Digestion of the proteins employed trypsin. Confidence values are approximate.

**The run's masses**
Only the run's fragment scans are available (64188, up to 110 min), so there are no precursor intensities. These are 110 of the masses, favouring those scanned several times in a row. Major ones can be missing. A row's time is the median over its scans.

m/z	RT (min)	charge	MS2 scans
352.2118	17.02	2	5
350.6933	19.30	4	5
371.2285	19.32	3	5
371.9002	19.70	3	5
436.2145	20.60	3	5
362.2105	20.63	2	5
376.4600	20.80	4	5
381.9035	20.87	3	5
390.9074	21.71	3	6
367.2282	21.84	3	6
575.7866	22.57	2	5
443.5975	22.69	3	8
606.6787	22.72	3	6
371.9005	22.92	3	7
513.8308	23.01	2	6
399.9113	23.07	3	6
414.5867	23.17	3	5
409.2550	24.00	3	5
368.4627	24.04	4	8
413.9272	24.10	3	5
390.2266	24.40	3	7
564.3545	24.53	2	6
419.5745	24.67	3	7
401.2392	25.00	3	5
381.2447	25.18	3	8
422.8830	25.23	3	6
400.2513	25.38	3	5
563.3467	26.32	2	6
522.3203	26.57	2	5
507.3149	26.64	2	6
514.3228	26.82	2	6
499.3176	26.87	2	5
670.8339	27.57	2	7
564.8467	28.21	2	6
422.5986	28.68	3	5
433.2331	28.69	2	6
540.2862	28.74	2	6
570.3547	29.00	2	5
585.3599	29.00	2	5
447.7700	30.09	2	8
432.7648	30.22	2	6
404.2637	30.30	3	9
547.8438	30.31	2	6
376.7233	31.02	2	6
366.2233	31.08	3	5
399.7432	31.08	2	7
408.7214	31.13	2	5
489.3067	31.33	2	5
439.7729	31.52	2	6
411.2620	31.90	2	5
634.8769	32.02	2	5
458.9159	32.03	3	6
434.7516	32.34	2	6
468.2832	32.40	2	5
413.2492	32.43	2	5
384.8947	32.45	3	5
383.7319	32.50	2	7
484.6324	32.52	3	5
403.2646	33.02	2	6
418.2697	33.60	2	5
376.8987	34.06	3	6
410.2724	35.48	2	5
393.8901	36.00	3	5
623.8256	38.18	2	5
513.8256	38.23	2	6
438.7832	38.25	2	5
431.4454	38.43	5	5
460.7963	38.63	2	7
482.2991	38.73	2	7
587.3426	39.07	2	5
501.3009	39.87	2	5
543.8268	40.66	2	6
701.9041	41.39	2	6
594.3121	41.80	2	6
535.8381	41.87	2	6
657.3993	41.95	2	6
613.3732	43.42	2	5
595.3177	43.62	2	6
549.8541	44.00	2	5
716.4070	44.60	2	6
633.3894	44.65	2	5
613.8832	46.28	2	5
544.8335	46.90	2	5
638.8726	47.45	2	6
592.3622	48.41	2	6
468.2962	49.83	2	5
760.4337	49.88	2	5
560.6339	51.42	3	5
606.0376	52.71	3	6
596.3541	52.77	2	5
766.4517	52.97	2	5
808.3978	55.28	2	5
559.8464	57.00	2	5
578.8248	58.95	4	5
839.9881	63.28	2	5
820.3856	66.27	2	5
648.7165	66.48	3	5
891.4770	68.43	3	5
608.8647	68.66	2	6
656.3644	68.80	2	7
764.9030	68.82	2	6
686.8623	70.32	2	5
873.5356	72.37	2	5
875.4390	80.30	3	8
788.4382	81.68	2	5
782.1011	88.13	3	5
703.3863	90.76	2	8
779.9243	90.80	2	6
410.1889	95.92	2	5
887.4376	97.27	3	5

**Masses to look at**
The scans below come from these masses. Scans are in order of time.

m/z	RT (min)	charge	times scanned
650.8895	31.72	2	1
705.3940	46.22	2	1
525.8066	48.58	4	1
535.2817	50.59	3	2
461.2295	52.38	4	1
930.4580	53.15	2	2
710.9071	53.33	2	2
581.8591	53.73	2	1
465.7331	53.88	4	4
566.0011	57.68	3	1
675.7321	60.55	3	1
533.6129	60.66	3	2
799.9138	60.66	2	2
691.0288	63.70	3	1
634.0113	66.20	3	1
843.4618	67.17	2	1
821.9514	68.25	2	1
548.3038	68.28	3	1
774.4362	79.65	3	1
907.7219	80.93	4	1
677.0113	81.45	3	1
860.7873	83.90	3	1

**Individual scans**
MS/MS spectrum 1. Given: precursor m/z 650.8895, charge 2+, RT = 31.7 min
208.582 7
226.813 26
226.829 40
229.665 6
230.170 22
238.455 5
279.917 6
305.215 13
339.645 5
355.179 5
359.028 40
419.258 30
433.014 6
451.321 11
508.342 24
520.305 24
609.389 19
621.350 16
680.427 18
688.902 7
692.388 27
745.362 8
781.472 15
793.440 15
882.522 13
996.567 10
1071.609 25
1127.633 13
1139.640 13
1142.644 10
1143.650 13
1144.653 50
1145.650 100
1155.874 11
Peaks accounted for: 305.215 tag ion, 419.258 b1, 451.321 y1, 508.342 y2, 520.305 b2, 609.389 y3, 621.350 b3, 680.427 y4, 692.388 b4, 781.472 y5, 793.440 b5, 882.522 y6
Top candidate: (tmtpro)-NTTATGK(tmtpro)
Certainty: 99%

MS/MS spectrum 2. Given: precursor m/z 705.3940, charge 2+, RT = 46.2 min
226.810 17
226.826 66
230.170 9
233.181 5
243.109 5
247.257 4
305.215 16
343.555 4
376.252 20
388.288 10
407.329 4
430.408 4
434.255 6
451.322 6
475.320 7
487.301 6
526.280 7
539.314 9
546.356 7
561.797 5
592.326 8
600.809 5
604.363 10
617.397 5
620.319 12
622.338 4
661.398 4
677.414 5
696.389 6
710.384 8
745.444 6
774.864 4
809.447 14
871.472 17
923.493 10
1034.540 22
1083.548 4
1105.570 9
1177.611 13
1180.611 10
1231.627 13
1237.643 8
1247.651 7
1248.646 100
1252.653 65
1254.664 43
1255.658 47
Peaks accounted for: 305.215 tag ion, 376.252 b1, 487.301 y4, 539.314 b2, 696.389 parent-H2O 2+, 710.384 b5, 809.447 b6, 871.472 y9, 923.493 b7, 1034.540 y10, 1105.570 b9-NH3
Top candidate: (tmtpro)-AYGGGVNQALR
Certainty: 99%

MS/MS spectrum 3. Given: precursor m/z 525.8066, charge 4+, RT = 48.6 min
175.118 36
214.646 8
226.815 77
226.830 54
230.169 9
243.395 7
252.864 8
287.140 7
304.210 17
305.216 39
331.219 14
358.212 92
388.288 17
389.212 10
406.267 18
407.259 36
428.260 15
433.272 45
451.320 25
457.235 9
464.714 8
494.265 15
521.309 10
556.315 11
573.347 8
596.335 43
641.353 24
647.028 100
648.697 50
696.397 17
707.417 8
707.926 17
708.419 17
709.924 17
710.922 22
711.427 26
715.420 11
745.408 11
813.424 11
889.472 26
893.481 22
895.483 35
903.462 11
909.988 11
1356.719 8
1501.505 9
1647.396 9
Peaks accounted for: 175.118 y1, 305.216 tag ion, 331.219 y2, 358.212 y6 2+, 433.272 b1, 556.315 y4-NH3, 573.347 y4, 596.335 b2, 696.397 y9 2+, 715.420 y6, 813.424 y7-NH3
Top candidate: (tmtpro)-QYIEK(tmtpro)DAALERR
Certainty: 99%

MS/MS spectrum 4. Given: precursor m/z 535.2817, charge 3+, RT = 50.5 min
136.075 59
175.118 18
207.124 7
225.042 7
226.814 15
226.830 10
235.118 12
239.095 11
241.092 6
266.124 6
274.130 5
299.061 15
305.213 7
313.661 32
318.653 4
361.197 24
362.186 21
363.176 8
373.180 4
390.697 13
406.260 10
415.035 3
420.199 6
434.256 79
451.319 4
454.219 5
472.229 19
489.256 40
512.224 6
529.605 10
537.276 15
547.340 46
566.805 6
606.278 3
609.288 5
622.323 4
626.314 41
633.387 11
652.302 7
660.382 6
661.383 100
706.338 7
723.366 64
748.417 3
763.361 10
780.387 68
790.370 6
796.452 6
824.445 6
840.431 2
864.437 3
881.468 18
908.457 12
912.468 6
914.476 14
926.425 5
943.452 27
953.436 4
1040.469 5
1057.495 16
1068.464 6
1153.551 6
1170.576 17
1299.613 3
Peaks accounted for: 136.075 Imm-Y, 175.118 y1, 207.124 internal-PH-CO, 235.118 internal-PH, 266.124 internal-HQ, 305.213 tag ion, 313.661 y4 2+, 361.197 y2, 362.186 y5 2+, 363.176 internal-PHQ, 390.697 y6 2+, 406.260 a1, 420.199 internal-GPHQ, 434.256 b1, 472.229 y7 2+, 489.256 y3, 529.605 parent-NH3 3+, 547.340 b2, 609.288 y4-NH3, 622.323 b8 2+, 626.314 y4, 633.387 a3, 661.383 b3, 706.338 y5-NH3, 723.366 y5, 763.361 y6-NH3, 780.387 y6, 796.452 a4, 824.445 b4, 864.437 b5-NH3, 881.468 b5, 926.425 y7-NH3, 943.452 y7, 1040.469 y8-NH3, 1057.495 y8, 1153.551 y9-NH3, 1170.576 y9
Top candidate: (tmtpro)-ELNYGPHQWR
Certainty: 99%

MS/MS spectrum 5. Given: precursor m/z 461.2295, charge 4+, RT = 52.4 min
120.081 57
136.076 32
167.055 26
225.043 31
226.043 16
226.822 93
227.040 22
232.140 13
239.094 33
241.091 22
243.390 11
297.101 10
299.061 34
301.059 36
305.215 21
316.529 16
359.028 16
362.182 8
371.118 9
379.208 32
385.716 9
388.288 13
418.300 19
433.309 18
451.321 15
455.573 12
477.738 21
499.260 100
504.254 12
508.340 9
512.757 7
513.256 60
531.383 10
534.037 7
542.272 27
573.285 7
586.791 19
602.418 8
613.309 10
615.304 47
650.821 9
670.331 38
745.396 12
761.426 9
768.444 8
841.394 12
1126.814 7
Peaks accounted for: 120.081 Imm-F, 136.076 Imm-Y, 232.140 y2, 305.215 tag ion, 362.182 y3-NH3, 371.118 internal-DD(-h2o)SA, 379.208 y3, 385.716 b4 2+, 477.738 b6 2+, 504.254 b7-H2O 2+, 513.256 b7 2+, 542.272 y4, 586.791 b8 2+, 613.309 y5, 615.304 b9 2+, 650.821 b10 2+, 670.331 y6
Top candidate: (tmtpro)-RHGDD(-h2o)SAFGAYFGR
Certainty: 45%
Next best: (tmtpro)-RHGDDS(-h2o)AFGAYFGR 40%
The peaks do not settle the modification site.

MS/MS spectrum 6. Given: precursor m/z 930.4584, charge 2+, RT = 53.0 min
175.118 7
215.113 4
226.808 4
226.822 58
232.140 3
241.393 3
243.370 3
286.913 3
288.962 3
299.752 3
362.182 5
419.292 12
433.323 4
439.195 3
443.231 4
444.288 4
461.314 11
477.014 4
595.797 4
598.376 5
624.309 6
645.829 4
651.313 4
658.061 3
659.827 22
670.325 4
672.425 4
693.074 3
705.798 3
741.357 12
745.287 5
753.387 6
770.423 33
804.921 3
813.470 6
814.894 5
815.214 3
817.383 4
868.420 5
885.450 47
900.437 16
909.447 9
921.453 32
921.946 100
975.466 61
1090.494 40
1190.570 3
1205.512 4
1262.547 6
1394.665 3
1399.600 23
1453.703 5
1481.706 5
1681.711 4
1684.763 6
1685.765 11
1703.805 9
Peaks accounted for: 175.118 y1, 215.113 y2-NH3, 232.140 y2, 362.182 y3-NH3, 433.323 a1, 439.195 internal-FGAY, 461.314 b1, 595.797 b8 2+, 598.376 b2, 624.309 b9 2+, 651.313 b10-NH3 2+, 659.827 b10 2+, 670.325 y6, 741.357 b11 2+, 753.387 b4-NH3, 770.423 b4, 814.894 b12 2+, 868.420 b5-NH3, 885.450 b5, 921.453 parent-H2O 2+, 921.946 parent-NH3 2+, 975.466 y9, 1090.494 y10, 1205.512 y11, 1262.547 y12, 1399.600 y13, 1453.703 a11, 1481.706 b11
Top candidate: (tmtpro)-RHGDDSAFGAYFGR
Certainty: 99%

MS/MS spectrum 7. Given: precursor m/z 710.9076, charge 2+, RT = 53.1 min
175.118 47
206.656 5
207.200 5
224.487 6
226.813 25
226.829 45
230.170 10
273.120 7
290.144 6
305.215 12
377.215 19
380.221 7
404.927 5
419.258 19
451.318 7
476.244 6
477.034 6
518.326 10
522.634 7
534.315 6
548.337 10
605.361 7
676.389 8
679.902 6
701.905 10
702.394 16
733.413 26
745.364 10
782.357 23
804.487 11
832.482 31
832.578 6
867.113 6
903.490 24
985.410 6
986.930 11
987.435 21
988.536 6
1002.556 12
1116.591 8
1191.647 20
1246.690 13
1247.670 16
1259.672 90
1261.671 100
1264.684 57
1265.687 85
Peaks accounted for: 175.118 y1, 273.120 y2-NH3, 290.144 y2, 305.215 tag ion, 419.258 b1, 476.244 y4, 518.326 b2, 605.361 b3, 676.389 b4, 701.905 parent-H2O 2+, 702.394 parent-NH3 2+, 733.413 b5, 804.487 a6, 832.482 b6, 903.490 y9, 1002.556 y10, 1246.690 b10
Top candidate: (tmtpro)-NVSAGVISVDR
Certainty: 99%

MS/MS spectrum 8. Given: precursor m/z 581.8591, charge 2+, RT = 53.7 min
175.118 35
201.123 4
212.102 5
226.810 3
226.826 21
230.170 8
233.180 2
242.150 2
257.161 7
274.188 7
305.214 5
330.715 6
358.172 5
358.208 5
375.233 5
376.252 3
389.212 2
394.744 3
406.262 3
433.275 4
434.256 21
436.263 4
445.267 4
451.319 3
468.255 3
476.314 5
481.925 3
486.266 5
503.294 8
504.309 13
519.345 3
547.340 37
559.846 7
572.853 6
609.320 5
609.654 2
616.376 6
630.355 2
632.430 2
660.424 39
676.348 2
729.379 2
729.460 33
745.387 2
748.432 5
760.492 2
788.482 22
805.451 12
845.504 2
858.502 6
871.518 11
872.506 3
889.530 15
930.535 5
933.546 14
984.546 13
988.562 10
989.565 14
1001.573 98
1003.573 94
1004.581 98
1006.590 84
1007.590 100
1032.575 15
Peaks accounted for: 175.118 y1, 257.161 y2-NH3, 274.188 y2, 305.214 tag ion, 358.208 y3-NH3, 375.233 y3, 406.262 a1, 434.256 b1, 486.266 y4-NH3, 503.294 y4, 519.345 a2, 547.340 b2, 572.853 parent-H2O 2+, 616.376 y5, 632.430 a3, 660.424 b3, 729.460 y6, 760.492 a4, 788.482 b4, 871.518 b5-H2O, 872.506 b5-NH3, 889.530 b5
Top candidate: (tmtpro)-ELIQTVR
Certainty: 99%

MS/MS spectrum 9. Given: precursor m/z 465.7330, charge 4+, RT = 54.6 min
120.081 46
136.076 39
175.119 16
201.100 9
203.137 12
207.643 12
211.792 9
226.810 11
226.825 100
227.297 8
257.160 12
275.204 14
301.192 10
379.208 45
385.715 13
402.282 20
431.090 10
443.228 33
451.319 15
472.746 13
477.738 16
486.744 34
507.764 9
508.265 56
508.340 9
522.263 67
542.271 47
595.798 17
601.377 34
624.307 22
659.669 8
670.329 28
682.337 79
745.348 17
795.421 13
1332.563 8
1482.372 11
The same neutral mass as scan 6, in a different charge state, but 2 min later. Shared peaks include that scan's b8 2+, b9 2+, y1 and y6.
Peaks accounted for: 120.081 Imm-F, 136.076 Imm-Y, 175.119 y1, 379.208 y3, 385.715 b4 2+, 443.228 b5 2+, 477.738 b6-H2O 2+, 486.744 b6 2+, 522.263 b7 2+, 542.271 y4, 595.798 b8 2+, 624.307 b9 2+, 670.329 y6
Top candidate: (tmtpro)-RHGDDSAFGAYFGR
Certainty: 99%

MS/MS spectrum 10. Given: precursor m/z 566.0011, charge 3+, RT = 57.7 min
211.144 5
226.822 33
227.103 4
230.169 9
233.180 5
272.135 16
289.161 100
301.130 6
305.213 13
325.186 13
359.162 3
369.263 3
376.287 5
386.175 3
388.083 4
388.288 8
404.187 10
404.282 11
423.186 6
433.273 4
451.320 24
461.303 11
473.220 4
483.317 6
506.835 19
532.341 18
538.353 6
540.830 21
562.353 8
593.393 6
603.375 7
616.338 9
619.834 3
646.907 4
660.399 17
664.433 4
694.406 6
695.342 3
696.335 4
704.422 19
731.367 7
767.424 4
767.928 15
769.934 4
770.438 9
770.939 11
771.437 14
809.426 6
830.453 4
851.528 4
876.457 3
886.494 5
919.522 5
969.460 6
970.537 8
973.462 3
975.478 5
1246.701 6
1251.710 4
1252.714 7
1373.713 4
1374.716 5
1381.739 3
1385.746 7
Peaks accounted for: 272.135 y2-NH3, 289.161 y2, 305.213 tag ion, 369.263 b1 2+, 386.175 y3-H2O, 404.187 y3, 483.317 b3 2+, 540.830 b4 2+, 616.338 y5, 646.907 b6 2+, 704.422 b7 2+, 731.367 y6
Top candidate: (tmtpro)-K(tmtpro)LDDVLN(deam)NR
Certainty: 98%

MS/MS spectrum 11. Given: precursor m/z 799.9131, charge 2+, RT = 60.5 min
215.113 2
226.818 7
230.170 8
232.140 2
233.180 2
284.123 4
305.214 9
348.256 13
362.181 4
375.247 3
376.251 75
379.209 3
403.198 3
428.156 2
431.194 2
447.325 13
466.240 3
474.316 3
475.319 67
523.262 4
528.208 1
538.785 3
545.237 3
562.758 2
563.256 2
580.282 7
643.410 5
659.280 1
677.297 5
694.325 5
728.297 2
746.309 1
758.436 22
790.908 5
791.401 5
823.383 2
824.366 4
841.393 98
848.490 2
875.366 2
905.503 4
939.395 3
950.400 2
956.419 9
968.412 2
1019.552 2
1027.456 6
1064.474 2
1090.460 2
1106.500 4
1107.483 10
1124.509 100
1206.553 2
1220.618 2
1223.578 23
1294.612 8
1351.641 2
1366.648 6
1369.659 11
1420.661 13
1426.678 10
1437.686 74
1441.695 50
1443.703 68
Peaks accounted for: 215.113 y2-NH3, 232.140 y2, 284.123 internal-PAD, 305.214 tag ion, 348.256 a1, 362.181 y3-NH3, 376.251 b1, 379.209 y3, 431.194 internal-PADF, 447.325 a2, 466.240 y4, 475.319 b2, 523.262 y5, 545.237 internal-PADFN, 562.758 y11 2+, 563.256 y6-NH3, 580.282 y6, 643.410 b4, 677.297 y7-NH3, 694.325 y7, 758.436 b5, 790.908 parent-H2O 2+, 791.401 parent-NH3 2+, 823.383 y8-H2O, 824.366 y8-NH3, 841.393 y8, 905.503 b6, 939.395 y9-NH3, 956.419 y9, 1019.552 b7, 1027.456 y10, 1106.500 y11-H2O, 1107.483 y11-NH3, 1124.509 y11, 1206.553 y12-NH3, 1220.618 b10, 1223.578 y12
Top candidate: (tmtpro)-AVPADFNGGSFGR
Certainty: 99%

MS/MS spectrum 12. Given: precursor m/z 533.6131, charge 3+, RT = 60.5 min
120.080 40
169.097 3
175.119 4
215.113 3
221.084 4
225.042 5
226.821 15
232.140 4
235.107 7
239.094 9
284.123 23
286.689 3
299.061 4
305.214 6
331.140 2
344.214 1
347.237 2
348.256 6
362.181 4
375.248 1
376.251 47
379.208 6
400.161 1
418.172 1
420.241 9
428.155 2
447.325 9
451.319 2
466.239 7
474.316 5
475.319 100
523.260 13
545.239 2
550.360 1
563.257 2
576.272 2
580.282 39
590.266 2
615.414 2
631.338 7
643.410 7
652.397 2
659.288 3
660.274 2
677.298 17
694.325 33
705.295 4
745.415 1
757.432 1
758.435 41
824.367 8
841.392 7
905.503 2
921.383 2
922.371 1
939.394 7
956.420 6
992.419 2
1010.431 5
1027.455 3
The same neutral mass as scan 11, in a different charge state and at about the same time. Shared peaks include that scan's y3, y4, y5, y6, y7, y8, y9 and y10.
Peaks accounted for: 120.080 Imm-F, 169.097 internal-PA, 175.119 y1, 215.113 y2-NH3, 232.140 y2, 235.107 internal-SF, 284.123 internal-PAD, 305.214 tag ion, 348.256 a1, 362.181 y3-NH3, 376.251 b1, 379.208 y3, 447.325 a2, 466.239 y4, 475.319 b2, 523.260 y5, 563.257 y6-NH3, 580.282 y6, 615.414 a4, 643.410 b4, 677.298 y7-NH3, 694.325 y7, 758.435 b5, 824.367 y8-NH3, 841.392 y8, 905.503 b6, 939.394 y9-NH3, 956.420 y9, 1010.431 y10-NH3, 1027.455 y10
Top candidate: (tmtpro)-AVPADFNGGSFGR
Certainty: 99%

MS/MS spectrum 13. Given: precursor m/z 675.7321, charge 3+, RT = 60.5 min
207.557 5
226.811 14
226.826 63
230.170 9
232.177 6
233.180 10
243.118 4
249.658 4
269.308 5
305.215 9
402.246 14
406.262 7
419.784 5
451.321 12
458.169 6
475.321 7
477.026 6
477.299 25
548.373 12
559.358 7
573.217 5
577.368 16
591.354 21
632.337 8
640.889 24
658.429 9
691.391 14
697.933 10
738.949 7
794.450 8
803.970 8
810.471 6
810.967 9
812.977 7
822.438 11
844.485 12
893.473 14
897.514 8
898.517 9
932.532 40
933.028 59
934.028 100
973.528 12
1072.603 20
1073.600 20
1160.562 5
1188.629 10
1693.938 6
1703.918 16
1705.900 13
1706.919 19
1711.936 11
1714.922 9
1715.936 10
Peaks accounted for: 305.215 tag ion, 402.246 y3, 406.262 b1, 419.784 b2 2+, 477.299 b3 2+, 591.354 b5 2+, 632.337 y5, 640.889 b6 2+, 738.949 b8-H2O 2+, 803.970 b9-NH3 2+, 810.471 y11 2+, 810.967 y11 2+ M+1, 844.485 y7, 973.528 y8, 1072.603 y9, 1073.600 y9 M+1
Top candidate: (tmtpro)-TK(tmtpro)DVEVLTEQVR
Certainty: 99%

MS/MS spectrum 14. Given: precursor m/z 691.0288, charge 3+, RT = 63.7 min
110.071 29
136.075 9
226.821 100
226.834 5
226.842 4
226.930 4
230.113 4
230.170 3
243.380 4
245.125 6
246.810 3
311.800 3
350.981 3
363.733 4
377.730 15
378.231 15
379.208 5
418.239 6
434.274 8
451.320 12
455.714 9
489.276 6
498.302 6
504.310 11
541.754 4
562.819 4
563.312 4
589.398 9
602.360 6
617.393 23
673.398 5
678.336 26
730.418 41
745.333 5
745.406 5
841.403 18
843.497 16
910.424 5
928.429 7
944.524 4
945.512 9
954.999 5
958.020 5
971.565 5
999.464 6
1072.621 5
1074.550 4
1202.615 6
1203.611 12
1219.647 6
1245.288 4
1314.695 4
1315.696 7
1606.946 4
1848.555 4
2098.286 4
Peaks accounted for: 136.075 Imm-Y, 245.125 y2-NH3, 418.239 y4, 489.276 y5, 563.312 b3, 602.360 y6, 673.398 y7, 678.336 b4, 730.418 y8, 841.403 b5, 843.497 y9, 910.424 b6-H2O, 928.429 b6, 971.565 y10, 999.464 b7, 1072.621 y11
Top candidate: (tmtpro)-NGSDYSATQIGALAGVSR
Certainty: 99%

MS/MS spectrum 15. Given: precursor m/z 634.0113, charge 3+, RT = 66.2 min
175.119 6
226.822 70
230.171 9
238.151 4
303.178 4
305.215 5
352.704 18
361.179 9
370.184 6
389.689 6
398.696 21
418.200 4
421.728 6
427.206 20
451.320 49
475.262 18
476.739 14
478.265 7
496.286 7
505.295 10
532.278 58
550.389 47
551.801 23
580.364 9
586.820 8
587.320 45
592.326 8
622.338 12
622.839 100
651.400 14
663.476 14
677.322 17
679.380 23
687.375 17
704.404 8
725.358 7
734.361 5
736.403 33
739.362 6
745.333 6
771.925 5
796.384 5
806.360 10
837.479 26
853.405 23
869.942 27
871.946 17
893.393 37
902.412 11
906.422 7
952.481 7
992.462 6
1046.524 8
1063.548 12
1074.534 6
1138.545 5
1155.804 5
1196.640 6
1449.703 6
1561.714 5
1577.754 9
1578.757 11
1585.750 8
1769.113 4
Peaks accounted for: 305.215 tag ion, 352.704 b3 2+, 451.320 y1, 532.278 b6 2+, 580.364 y2, 651.400 y3, 687.375 b3-NH3, 704.404 b3, 725.358 b9 2+, 837.479 y4, 1046.524 b6-NH3, 1063.548 b6, 1449.703 b9
Top candidate: (tmtpro)-QRDPFDWAEK(tmtpro)
Certainty: 99%
Apparently also in the isolation window: (tmtpro)-AESM(ox)GGVADVLVK(tmtpro) (3+), giving 505.295 b2, 550.389 y2, 592.326 b3, 663.476 y3, 739.362 b4, 796.384 b5, 853.405 b6, 1138.545 b9

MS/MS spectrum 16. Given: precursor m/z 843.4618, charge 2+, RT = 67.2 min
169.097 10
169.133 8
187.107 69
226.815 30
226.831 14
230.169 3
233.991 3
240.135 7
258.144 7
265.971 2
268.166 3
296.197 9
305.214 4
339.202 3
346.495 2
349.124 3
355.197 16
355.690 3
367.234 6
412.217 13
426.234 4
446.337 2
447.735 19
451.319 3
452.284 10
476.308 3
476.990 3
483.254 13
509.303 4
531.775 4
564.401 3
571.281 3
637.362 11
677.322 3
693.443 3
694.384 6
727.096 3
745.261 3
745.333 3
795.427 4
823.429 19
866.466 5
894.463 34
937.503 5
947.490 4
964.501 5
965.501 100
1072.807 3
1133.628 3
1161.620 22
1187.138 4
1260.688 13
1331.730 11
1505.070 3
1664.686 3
Peaks accounted for: 169.097 y2-H2O, 187.107 y2, 240.135 y3-H2O, 258.144 y3, 268.166 internal-APV, 296.197 internal-PVV, 305.214 tag ion, 339.202 internal-AAPV, 355.197 y4, 367.234 internal-APVV, 426.234 y5, 452.284 b1, 509.303 b2, 637.362 b3, 694.384 b4, 795.427 a5, 823.429 b5, 866.466 a6, 894.463 b6, 937.503 a7, 947.490 b7-H2O, 965.501 b7, 1133.628 a9, 1161.620 b9, 1260.688 b10, 1331.730 b11
Top candidate: (tmtpro)-FGQGEAAPVVAPAPA
Certainty: 99%

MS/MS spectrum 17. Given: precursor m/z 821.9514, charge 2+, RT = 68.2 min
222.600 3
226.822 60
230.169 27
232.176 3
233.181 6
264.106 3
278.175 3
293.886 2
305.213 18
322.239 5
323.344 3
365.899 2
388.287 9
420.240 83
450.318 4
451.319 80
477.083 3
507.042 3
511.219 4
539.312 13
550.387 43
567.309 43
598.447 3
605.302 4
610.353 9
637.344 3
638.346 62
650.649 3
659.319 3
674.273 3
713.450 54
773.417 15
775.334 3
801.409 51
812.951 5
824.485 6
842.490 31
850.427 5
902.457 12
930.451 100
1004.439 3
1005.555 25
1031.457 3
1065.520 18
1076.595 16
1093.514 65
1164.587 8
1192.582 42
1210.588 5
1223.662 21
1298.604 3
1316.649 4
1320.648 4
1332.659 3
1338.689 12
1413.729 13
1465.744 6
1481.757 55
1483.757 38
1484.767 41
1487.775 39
Peaks accounted for: 305.213 tag ion, 420.240 b1, 451.319 y1, 511.219 internal-FAYE, 539.312 a2, 550.387 y2, 567.309 b2, 610.353 a3, 638.346 b3, 713.450 y3, 773.417 a4, 801.409 b4, 812.951 parent-H2O 2+, 824.485 y4-H2O, 842.490 y4, 902.457 a5, 930.451 b5, 1005.555 y5, 1065.520 a6, 1076.595 y6, 1093.514 b6, 1164.587 a7, 1192.582 b7, 1223.662 y7
Top candidate: (tmtpro)-DFAYEYVK(tmtpro)
Certainty: 99%

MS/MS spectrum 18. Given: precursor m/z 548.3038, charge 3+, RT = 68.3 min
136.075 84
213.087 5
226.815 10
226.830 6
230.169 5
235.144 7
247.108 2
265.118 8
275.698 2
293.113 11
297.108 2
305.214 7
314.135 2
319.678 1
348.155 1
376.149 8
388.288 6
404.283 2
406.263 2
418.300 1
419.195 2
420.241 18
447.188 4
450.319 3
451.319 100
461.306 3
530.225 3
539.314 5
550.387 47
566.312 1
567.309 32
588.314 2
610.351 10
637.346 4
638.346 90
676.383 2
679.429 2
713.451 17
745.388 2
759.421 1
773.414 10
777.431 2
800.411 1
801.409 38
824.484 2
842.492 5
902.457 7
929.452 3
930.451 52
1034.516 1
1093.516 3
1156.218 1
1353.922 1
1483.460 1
Same neutral mass as scan 17, in a different charge state and at about the same time. Shared peaks include that scan's b3, b4, b5, b6, y1, y2, y3 and y4.
Peaks accounted for: 136.075 Imm-Y, 265.118 internal-YE-CO, 275.698 y2 2+, 293.113 internal-YE, 305.214 tag ion, 420.241 b1, 451.319 y1, 539.314 a2, 550.387 y2, 567.309 b2, 610.351 a3, 638.346 b3, 713.451 y3, 773.414 a4, 801.409 b4, 824.484 y4-H2O, 842.492 y4, 902.457 a5, 930.451 b5, 1093.516 b6
Top candidate: (tmtpro)-DFAYEYVK(tmtpro)
Certainty: 99%

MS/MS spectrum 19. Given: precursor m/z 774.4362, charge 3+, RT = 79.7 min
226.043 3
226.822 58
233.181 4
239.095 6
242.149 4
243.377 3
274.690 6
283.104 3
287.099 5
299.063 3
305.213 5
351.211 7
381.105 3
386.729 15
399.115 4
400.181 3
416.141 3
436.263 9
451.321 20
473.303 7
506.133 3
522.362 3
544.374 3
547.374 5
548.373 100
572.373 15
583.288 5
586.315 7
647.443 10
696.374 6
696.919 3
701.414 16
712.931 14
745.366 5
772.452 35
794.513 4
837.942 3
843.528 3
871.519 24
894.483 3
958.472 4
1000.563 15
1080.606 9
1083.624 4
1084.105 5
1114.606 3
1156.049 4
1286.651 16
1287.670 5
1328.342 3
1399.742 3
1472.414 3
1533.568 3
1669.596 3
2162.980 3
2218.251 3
Peaks accounted for: 242.149 internal-IQ, 274.690 y2 2+, 287.099 internal-NGD, 305.213 tag ion, 400.181 internal-VENG, 416.141 internal-ENGD, 451.321 y1, 473.303 b2, 544.374 a3, 548.373 y2, 572.373 b3, 647.443 y3, 701.414 b4, 772.452 b5, 794.513 y4, 843.528 a6, 871.519 b6, 1000.563 b7, 1114.606 b8, 1286.651 b10, 1399.742 b11
Top candidate: (tmtpro)-PAVEAVENGDIQFVPK(tmtpro)
Certainty: 99%

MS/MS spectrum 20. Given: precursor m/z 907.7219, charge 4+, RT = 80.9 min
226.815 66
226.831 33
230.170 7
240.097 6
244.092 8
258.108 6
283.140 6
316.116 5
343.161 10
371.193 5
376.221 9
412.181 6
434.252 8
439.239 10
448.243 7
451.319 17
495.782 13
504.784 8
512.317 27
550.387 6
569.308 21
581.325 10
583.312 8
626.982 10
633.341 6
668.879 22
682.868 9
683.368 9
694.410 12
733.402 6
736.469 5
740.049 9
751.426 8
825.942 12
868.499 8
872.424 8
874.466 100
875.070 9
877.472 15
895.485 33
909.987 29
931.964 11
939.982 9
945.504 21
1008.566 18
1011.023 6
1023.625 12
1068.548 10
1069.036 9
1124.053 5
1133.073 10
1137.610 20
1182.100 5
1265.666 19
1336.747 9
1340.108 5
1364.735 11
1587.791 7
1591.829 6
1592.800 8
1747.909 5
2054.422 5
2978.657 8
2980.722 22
Peaks accounted for: 240.097 internal-EQ-H2O, 244.092 internal-QD, 258.108 internal-EQ, 283.140 internal-PGQ, 343.161 internal-VQD, 371.193 internal-LEQ, 412.181 internal-PGQE, 434.252 b1, 451.319 y1, 512.317 y6 2+, 581.325 b2, 583.312 y13 3+, 668.879 y9 2+, 694.410 b3, 733.402 y10 2+, 751.426 b4, 825.942 y12 2+, 874.466 y13 2+, 877.472 b6-H2O, 895.485 b6, 909.987 y14 2+, 945.504 y15 2+, 1008.566 b7, 1011.023 y16 2+, 1023.625 y6, 1124.053 y18-NH3 2+, 1137.610 b8, 1182.100 y19 2+, 1265.666 b9, 1336.747 y9, 1364.735 b10, 1747.909 y13
Top candidate: (tmtpro)-EFLGGSLEQVQDMAAPGQEPTDTRPAFK(tmtpro)
Certainty: 99%

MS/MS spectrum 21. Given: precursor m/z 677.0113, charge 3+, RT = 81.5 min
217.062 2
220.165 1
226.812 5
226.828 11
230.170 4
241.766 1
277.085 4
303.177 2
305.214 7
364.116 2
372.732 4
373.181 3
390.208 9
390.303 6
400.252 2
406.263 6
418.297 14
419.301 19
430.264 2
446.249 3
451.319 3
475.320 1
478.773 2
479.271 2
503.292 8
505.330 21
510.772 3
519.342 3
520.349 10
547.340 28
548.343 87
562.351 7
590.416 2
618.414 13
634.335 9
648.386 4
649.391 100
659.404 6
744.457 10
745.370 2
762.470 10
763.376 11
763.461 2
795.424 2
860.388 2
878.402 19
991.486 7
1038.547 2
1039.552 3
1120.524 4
Peaks accounted for: 303.177 y2, 305.214 tag ion, 364.116 internal-SM(ox)E, 373.181 y3-NH3, 390.208 y3, 406.263 b1, 503.292 y4, 505.330 b2, 590.416 a3, 618.414 b3, 634.335 y5, 744.457 b5-H2O, 745.370 y6-H2O, 762.470 b5, 763.376 y6, 860.388 y7-H2O, 878.402 y7, 991.486 y8, 1038.547 b7, 1039.552 b7 M+1, 1120.524 y9
Top candidate: (tmtpro)-TVLGSM(ox)ELDEMLSQR
Certainty: 99%

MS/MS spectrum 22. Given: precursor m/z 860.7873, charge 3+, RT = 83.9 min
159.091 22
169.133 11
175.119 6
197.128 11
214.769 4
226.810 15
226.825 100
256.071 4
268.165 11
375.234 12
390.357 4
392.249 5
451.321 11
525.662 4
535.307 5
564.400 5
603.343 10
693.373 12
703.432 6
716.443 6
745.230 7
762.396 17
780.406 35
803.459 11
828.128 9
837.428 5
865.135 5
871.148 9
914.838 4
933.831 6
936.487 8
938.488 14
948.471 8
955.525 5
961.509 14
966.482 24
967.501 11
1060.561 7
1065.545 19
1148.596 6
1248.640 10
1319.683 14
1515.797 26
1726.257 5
Peaks accounted for: 159.091 Imm-W, 169.133 internal-VP-CO, 175.119 y1, 197.128 internal-VP, 268.165 internal-PVA, 375.234 y3, 535.307 b2, 603.343 y5, 693.373 b4, 762.396 b5-H2O, 780.406 b5, 803.459 y7, 938.488 a6, 948.471 b6-H2O, 966.482 b6, 1060.561 y9, 1065.545 b7, 1248.640 y11, 1319.683 y12, 1515.797 y14
Top candidate: (tmtpro)-TEGTSWVPVATSEQSLLDTVR
Certainty: 99%

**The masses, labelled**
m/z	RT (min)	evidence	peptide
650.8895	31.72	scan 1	(tmtpro)-NTTATGK(tmtpro)
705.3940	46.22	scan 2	(tmtpro)-AYGGGVNQALR
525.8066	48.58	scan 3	(tmtpro)-QYIEK(tmtpro)DAALERR
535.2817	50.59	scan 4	(tmtpro)-ELNYGPHQWR
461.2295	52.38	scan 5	(tmtpro)-RHGDD(-h2o)SAFGAYFGR (site uncertain)
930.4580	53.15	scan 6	(tmtpro)-RHGDDSAFGAYFGR
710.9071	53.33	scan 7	(tmtpro)-NVSAGVISVDR
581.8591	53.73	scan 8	(tmtpro)-ELIQTVR
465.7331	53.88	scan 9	(tmtpro)-RHGDDSAFGAYFGR
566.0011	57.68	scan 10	(tmtpro)-K(tmtpro)LDDVLN(deam)NR
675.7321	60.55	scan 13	(tmtpro)-TK(tmtpro)DVEVLTEQVR
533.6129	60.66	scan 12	(tmtpro)-AVPADFNGGSFGR
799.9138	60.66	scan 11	(tmtpro)-AVPADFNGGSFGR
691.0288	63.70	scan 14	(tmtpro)-NGSDYSATQIGALAGVSR
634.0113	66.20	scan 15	(tmtpro)-QRDPFDWAEK(tmtpro)
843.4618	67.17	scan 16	(tmtpro)-FGQGEAAPVVAPAPA
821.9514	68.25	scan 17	(tmtpro)-DFAYEYVK(tmtpro)
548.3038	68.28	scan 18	(tmtpro)-DFAYEYVK(tmtpro)
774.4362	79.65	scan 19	(tmtpro)-PAVEAVENGDIQFVPK(tmtpro)
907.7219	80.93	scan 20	(tmtpro)-EFLGGSLEQVQDMAAPGQEPTDTRPAFK(tmtpro)
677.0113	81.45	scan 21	(tmtpro)-TVLGSM(ox)ELDEMLSQR
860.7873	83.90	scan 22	(tmtpro)-TEGTSWVPVATSEQSLLDTVR